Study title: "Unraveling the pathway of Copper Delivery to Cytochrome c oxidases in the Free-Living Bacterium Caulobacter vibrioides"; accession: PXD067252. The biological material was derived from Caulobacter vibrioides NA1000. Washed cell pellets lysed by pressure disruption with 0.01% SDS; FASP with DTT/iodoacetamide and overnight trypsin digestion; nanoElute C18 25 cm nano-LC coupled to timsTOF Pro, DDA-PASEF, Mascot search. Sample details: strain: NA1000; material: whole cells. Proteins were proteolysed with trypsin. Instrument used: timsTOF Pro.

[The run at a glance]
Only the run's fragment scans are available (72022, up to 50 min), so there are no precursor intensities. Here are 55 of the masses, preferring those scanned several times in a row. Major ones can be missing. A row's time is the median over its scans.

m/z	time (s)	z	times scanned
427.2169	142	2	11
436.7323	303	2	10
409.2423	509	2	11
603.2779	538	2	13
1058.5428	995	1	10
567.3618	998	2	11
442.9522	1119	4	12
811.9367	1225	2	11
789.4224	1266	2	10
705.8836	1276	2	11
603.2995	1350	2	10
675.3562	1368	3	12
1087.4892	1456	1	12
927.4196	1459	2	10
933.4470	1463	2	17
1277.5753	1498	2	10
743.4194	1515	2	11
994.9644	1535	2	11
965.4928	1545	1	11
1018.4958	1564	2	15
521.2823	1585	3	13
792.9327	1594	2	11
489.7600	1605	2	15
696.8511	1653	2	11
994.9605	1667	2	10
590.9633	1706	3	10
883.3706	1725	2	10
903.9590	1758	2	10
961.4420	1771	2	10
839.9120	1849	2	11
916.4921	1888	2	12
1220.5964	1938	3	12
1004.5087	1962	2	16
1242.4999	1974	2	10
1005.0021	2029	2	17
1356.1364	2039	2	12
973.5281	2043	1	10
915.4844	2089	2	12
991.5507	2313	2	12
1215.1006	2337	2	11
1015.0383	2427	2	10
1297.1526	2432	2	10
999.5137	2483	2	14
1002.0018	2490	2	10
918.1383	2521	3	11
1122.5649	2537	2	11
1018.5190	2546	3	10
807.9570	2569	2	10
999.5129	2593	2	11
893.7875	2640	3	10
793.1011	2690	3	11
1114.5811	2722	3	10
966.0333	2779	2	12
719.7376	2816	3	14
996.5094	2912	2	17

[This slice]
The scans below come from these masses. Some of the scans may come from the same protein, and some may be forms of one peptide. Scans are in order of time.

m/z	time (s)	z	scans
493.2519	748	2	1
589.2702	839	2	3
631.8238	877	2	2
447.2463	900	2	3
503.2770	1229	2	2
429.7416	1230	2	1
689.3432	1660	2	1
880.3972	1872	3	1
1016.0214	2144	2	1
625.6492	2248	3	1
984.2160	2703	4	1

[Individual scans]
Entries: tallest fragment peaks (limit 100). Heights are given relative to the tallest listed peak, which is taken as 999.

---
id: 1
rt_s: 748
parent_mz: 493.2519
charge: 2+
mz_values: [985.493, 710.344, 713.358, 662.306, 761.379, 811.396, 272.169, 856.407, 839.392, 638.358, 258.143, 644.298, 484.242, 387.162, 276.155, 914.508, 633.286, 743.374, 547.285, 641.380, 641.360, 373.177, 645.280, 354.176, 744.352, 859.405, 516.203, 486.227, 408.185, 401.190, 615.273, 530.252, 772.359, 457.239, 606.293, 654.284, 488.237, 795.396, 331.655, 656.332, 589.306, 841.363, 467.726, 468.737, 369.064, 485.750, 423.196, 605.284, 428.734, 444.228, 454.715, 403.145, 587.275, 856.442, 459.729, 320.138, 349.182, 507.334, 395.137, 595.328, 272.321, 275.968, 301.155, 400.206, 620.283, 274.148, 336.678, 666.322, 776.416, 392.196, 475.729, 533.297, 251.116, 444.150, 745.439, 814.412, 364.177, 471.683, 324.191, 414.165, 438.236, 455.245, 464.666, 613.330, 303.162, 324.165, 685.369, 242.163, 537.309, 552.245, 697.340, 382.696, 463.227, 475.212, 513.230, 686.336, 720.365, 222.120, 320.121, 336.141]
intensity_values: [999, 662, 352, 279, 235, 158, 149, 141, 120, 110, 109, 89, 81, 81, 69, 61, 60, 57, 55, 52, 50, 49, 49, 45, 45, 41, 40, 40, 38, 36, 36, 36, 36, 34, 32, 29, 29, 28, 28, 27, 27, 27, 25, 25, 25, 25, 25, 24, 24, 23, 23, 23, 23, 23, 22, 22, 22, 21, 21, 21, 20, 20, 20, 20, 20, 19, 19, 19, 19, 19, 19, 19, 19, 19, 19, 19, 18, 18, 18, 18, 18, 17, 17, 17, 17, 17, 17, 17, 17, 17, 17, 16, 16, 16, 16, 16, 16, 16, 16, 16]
Ion assignments: 276.155 y2; 547.285 y4; 274.148 y4(2+); 662.306 y5; 331.655 y5(2+); 761.379 y6; 324.191 b3; 595.328 b5; 710.344 b6; 839.392 b7; 258.143 y2-18; 373.177 y3-18; 530.252 y4-17; 644.298 y5-18; 645.280 y5-17; 743.374 y6-18; 744.352 y6-17; 856.442 y7-18; 428.734 y7-18(2+); 811.396 a7; 484.242 parent-18(2+); 985.493 parent; 387.162 int DRD; 486.227 int VDRD; 516.203 int DRDE
Best hit: [-18.0106]-EIVDRDEK 60%
Protein: Threonine--tRNA ligase (thrS, B8GZS7), if the peptide is right

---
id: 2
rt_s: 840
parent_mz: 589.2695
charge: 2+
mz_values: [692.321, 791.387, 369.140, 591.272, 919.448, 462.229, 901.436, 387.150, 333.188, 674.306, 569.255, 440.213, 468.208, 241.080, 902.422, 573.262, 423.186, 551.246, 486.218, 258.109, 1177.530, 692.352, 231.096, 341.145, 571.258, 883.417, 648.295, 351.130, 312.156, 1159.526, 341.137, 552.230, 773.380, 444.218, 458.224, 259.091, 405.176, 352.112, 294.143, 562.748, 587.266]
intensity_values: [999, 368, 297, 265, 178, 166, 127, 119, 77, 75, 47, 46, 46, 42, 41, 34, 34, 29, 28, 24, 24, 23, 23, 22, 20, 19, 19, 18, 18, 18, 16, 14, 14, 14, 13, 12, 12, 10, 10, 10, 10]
Ion assignments: 333.188 y3; 462.229 y4; 591.272 y5; 692.321 y6; 791.387 y7; 919.448 y8; 259.091 b2; 387.150 b3; 486.218 b4; 587.266 b5; 444.218 y4-18; 573.262 y5-18; 674.306 y6-18; 773.380 y7-18; 901.436 y8-18; 902.422 y8-17; 241.080 b2-18; 369.140 b3-18; 468.208 b4-18; 569.255 b5-18; 231.096 a2; 458.224 a4; 1177.530 parent; 258.109 int EQ
Best hit: EEQVTEESAR 99%
Protein: Threonine--tRNA ligase (thrS, B8GZS7)

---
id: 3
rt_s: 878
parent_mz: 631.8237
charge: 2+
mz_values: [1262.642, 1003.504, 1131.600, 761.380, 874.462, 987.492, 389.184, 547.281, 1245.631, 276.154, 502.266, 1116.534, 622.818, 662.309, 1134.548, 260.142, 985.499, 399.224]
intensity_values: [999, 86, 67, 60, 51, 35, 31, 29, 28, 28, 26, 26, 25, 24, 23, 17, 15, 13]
Ion assignments: 276.154 y2; 547.281 y4; 662.309 y5; 761.380 y6; 874.462 y7; 1003.504 y8; 1131.600 y9; 260.142 b2; 389.184 b3; 502.266 b4; 987.492 b8; 1116.534 b9; 985.499 y8-18; 622.818 parent-18(2+); 1262.642 parent
Best hit: MKEIVDRDEK 99%
Protein: Threonine--tRNA ligase (thrS, B8GZS7)

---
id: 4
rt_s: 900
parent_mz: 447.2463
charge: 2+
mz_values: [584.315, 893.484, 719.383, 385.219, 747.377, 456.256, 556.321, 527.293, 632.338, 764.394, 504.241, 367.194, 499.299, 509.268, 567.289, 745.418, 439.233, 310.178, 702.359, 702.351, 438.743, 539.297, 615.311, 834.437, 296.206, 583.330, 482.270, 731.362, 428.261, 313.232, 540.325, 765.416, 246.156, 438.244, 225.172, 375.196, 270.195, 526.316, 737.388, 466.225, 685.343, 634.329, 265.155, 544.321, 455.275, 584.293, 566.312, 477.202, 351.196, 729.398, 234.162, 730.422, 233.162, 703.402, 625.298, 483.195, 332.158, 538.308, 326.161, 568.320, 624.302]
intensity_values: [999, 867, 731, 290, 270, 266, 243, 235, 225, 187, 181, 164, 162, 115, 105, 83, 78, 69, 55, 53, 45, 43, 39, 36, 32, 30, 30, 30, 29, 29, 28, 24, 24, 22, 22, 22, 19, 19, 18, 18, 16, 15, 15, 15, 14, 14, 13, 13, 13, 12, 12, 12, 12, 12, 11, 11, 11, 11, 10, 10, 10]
Ion assignments: 310.178 y2; 367.194 y3; 509.268 y5; 624.302 y6; 737.388 y7; 270.195 b2; 385.219 b3; 456.256 b4; 527.293 b5; 584.315 b6; 747.377 b7; 719.383 y7-18; 439.233 b4-17; 566.312 b6-18; 567.289 b6-17; 428.261 a4; 499.299 a5; 556.321 a6; 438.244 parent-18(2+); 893.484 parent
Best hit: RLDAAGYK 99%
Protein: Threonine--tRNA ligase (thrS, B8GZS7)
Further peaks fit a co-eluting peptide: FLKEEAR/2 at m/z 446.75, with 246.156 y2; 375.196 y3; 504.241 y4; 632.338 y5; 745.418 y6

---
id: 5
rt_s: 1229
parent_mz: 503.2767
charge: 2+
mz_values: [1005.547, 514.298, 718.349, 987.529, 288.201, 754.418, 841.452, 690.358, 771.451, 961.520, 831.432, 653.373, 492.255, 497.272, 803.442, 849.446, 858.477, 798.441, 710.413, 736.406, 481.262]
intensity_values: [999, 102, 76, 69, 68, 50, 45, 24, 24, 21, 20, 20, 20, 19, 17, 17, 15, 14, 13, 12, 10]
Ion assignments: 288.201 y2; 514.298 y4; 771.451 y6; 858.477 y7; 492.255 b4; 718.349 b6; 831.432 b7; 497.272 y4-17; 653.373 y5-17; 754.418 y6-17; 841.452 y7-17; 690.358 a6; 803.442 a7; 1005.547 parent
Best hit: FSTRPELR 99%
Protein: Threonine--tRNA ligase (thrS, B8GZS7)

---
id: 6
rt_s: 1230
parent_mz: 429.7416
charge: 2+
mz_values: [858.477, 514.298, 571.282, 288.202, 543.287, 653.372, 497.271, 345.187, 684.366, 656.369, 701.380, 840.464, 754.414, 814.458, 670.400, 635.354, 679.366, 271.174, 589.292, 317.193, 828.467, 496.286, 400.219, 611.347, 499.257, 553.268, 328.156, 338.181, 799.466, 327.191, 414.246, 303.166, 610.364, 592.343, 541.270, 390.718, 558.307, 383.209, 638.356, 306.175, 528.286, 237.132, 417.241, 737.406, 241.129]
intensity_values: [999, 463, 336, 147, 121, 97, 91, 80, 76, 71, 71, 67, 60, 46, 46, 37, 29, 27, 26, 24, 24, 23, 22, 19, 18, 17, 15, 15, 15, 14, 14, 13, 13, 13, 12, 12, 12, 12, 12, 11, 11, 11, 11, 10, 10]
Relative to scan 5, the neutral mass is about 147.07 Da lighter. Shared peaks include that scan's y2 and y4. Shifted by that mass: that scan's b4 to 345.187 (b3 here), b6 to 571.282 (b5 here), b7 to 684.366 (b6 here).
Ion assignments: 288.202 y2; 417.241 y3; 514.298 y4; 670.400 y5; 345.187 b3; 571.282 b5; 684.366 b6; 271.174 y2-17; 400.219 y3-17; 496.286 y4-18; 497.271 y4-17; 653.372 y5-17; 327.191 y5-17(2+); 754.414 y6-17; 553.268 b5-18; 317.193 a3; 543.287 a5; 656.369 a6; 858.477 parent
Best hit: STRPELR 99%
Protein: Threonine--tRNA ligase (thrS, B8GZS7)

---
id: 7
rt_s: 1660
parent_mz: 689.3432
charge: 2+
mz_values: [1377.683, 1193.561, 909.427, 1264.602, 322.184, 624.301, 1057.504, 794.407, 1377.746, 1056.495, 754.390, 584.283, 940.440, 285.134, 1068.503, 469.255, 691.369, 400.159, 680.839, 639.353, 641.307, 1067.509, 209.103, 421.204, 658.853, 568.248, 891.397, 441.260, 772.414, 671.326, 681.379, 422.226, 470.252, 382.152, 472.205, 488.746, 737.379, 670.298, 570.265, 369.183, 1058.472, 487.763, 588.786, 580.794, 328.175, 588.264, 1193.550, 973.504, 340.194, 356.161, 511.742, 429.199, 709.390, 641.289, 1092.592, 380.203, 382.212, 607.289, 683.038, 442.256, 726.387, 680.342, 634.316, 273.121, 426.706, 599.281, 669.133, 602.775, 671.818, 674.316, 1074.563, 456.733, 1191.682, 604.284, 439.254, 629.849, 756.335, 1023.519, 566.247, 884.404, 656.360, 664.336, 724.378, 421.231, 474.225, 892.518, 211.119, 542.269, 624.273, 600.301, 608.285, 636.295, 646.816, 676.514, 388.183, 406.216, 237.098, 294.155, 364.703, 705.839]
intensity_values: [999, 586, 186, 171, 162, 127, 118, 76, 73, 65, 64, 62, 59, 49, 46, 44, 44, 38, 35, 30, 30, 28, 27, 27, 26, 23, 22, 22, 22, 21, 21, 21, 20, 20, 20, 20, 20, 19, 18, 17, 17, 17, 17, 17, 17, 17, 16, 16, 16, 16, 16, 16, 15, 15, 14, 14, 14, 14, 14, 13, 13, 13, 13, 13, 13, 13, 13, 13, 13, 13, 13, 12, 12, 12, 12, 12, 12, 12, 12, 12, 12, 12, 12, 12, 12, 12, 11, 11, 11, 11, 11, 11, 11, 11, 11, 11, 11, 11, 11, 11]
Ion assignments: 624.301 y5; 737.379 y6; 794.407 y7; 909.427 y8; 1056.495 y9; 1193.561 y10; 1264.602 y11; 322.184 b3; 469.255 b4; 584.283 b5; 641.307 b6; 754.390 b7; 406.216 b8(2+); 940.440 b9; 1068.503 b10; 421.204 y3-17; 607.289 b11-18(2+); 441.260 a4; 680.342 parent-18(2+); 680.839 parent-17(2+); 1377.683 parent; 209.103 int AH; 285.134 int HF; 400.159 int HFD
Best hit: IAHFDGIGEQYK 99%
Protein: Threonine--tRNA ligase (thrS, B8GZS7)

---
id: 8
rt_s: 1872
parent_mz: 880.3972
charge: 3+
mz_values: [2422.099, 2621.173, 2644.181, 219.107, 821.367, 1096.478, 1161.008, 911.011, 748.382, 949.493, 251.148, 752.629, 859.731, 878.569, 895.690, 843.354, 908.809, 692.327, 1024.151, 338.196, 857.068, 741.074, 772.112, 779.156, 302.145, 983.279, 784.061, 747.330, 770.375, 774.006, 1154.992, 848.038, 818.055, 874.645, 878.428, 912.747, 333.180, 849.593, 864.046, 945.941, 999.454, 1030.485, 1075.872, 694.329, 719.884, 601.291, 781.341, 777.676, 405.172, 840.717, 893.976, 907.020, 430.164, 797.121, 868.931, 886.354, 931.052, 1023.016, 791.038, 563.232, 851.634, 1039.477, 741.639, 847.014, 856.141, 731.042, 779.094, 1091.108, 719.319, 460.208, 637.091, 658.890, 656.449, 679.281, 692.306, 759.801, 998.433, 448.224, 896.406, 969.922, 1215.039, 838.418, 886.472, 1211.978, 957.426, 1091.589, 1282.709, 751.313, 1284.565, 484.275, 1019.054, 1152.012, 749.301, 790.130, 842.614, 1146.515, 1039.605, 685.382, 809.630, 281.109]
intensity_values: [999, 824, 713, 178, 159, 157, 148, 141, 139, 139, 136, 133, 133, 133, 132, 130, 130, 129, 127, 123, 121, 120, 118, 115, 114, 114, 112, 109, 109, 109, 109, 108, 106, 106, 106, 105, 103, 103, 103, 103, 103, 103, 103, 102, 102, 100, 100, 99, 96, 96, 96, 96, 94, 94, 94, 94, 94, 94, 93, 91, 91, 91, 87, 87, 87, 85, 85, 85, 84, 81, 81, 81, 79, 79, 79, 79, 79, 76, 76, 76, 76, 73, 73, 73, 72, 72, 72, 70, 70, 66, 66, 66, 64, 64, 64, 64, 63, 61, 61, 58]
Ion assignments: 333.180 y3; 692.327 y6; 747.330 y12(2+); 945.941 y15(2+); 1096.478 y18(2+); 774.006 y19(3+); 1284.565 y21(2+); 219.107 b2; 448.224 b4; 563.232 b5; 749.301 b7; 886.354 b8; 999.454 b9; 1146.515 b10; 1030.485 y9-18; 1152.012 y19-17(2+); 302.145 b3-18
Best hit: AFTQDDAHIFC[+57.0215]REEQVTEESAR 90%
Protein: Threonine--tRNA ligase (thrS, B8GZS7)

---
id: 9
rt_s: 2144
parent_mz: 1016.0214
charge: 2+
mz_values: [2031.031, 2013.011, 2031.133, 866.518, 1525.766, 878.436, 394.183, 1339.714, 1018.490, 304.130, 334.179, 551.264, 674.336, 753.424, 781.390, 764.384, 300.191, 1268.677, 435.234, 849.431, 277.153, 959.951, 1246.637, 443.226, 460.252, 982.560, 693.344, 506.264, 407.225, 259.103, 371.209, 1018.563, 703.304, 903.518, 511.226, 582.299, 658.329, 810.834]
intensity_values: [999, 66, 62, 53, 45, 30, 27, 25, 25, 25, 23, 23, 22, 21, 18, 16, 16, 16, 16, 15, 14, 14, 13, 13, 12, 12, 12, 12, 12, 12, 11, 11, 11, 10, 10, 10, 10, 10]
Ion assignments: 753.424 y6; 866.518 y7; 1268.677 y11; 1339.714 y12; 1525.766 y13; 849.431 y15(2+); 277.153 b2; 334.179 b3; 506.264 b5; 674.336 b6-18; 2031.031 parent
Best hit: IYGTAWASEADLEAHLKR 90%
Protein: Threonine--tRNA ligase (thrS, B8GZS7)

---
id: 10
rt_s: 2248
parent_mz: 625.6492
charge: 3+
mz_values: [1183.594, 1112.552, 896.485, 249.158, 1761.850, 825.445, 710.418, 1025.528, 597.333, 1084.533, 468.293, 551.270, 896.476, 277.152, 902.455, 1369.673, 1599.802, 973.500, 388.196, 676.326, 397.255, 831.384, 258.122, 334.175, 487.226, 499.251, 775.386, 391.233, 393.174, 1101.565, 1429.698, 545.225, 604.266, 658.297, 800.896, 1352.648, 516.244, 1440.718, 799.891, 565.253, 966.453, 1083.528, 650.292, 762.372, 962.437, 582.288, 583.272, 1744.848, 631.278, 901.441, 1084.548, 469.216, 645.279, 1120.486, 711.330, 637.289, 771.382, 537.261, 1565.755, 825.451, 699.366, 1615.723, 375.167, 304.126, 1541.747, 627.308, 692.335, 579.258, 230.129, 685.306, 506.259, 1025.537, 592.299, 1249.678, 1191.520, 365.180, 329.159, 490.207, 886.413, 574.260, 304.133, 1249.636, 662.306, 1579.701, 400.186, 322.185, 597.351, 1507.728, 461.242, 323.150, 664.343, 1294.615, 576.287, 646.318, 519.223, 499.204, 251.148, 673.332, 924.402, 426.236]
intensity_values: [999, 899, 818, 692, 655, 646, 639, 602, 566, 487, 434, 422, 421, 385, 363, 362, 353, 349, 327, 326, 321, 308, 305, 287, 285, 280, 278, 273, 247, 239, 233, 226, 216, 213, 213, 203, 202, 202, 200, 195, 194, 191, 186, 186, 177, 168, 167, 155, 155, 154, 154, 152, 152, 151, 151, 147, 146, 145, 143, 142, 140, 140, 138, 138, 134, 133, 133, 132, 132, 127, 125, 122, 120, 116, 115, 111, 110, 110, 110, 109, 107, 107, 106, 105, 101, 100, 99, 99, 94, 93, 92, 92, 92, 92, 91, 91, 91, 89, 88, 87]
Relative to scan 9, the neutral mass is about 156.10 Da lighter. Recurring here: scan 9's b2, b3 and b5. Shifted by that mass: scan 9's y6 to 597.333 (y5 here), y7 to 710.418 (y6 here), y11 to 1112.552 (y10 here), y12 to 1183.594 (y11 here), y13 to 1369.673 (y12 here).
Ion assignments: 397.255 y3; 468.293 y4; 597.333 y5; 710.418 y6; 825.445 y7; 896.485 y8; 1025.528 y9; 1112.552 y10; 1183.594 y11; 592.299 y11(2+); 1369.673 y12; 1440.718 y13; 1541.747 y14; 771.382 y14(2+); 799.891 y15(2+); 1761.850 y16; 277.152 b2; 334.175 b3; 506.259 b5; 692.335 b6; 1615.723 b15; 1352.648 y12-17; 676.326 y12-18(2+); 762.372 y14-18(2+); 249.158 a2; 664.343 a6; 230.129 int AW-28; 251.148 int HL; 258.122 int AW; 322.185 int AHL; 329.159 int AWA; 393.174 int YGTA
Best hit: IYGTAWASEADLEAHLK 99%
Protein: Threonine--tRNA ligase (thrS, B8GZS7)

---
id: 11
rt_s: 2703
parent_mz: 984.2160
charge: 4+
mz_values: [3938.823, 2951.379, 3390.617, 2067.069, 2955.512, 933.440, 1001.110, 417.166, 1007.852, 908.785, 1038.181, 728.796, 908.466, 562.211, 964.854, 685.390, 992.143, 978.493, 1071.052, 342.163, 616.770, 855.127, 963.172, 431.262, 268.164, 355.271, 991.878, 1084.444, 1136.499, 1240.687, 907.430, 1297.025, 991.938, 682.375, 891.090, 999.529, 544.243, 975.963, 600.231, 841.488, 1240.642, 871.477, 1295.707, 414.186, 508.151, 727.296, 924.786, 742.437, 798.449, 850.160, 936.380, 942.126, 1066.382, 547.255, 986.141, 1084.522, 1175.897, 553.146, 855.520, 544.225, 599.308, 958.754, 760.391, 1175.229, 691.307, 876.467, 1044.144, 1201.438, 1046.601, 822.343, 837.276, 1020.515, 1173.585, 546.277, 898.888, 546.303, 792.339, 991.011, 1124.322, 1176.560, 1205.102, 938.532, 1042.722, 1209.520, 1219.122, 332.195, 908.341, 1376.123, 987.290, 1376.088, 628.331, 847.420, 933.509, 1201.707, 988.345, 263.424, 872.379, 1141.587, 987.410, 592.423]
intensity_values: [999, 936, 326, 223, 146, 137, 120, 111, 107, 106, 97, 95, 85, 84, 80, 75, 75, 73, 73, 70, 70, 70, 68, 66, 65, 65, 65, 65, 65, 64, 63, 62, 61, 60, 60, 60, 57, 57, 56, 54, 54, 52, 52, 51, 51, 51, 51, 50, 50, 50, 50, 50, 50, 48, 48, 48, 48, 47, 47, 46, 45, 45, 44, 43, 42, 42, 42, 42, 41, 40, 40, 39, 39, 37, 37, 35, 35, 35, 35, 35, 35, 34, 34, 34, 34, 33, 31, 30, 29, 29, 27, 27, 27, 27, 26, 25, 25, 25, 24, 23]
Ion assignments: 332.195 y3; 431.262 y4; 933.509 y8; 1046.601 y9; 1240.687 y11; 2067.069 y18; 1038.181 y28(3+); 3390.617 y30; 342.163 b3; 544.225 b5; 691.307 b6; 822.343 b7; 898.888 b16(2+); 1376.088 b25(2+); 1001.110 b27(3+)
Best hit: FGHAMFMC[+57.0215]ESAEGEVLAVKPMNC[+57.0215]PGHIQIFNVGQK 90%
Protein: Threonine--tRNA ligase (thrS, B8GZS7)

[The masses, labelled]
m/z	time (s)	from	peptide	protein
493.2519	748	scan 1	[-18.0106]-EIVDRDEK (uncertain)	thrS, if the peptide is right
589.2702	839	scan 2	EEQVTEESAR	thrS
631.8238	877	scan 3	MKEIVDRDEK	thrS
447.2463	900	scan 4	RLDAAGYK	thrS
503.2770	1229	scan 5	FSTRPELR	thrS
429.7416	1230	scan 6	STRPELR	thrS
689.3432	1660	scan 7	IAHFDGIGEQYK	thrS
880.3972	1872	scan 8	AFTQDDAHIFC[+57.0215]REEQVTEESAR	thrS
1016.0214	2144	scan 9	IYGTAWASEADLEAHLKR	thrS
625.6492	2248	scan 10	IYGTAWASEADLEAHLK	thrS
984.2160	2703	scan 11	FGHAMFMC[+57.0215]ESAEGEVLAVKPMNC[+57.0215]PGHIQIFNVGQK	thrS

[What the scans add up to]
- Scans 2, 3, 4, 5, 6, 7, 8, 9, 10 and 11: 10 peptides of Threonine--tRNA ligase (thrS, B8GZS7). These scans cover residues 129-138, 150-161, 223-240, 289-296, 318-352, 384-405 and 426-433 of its 655 residues. Scan 1 may belong here too.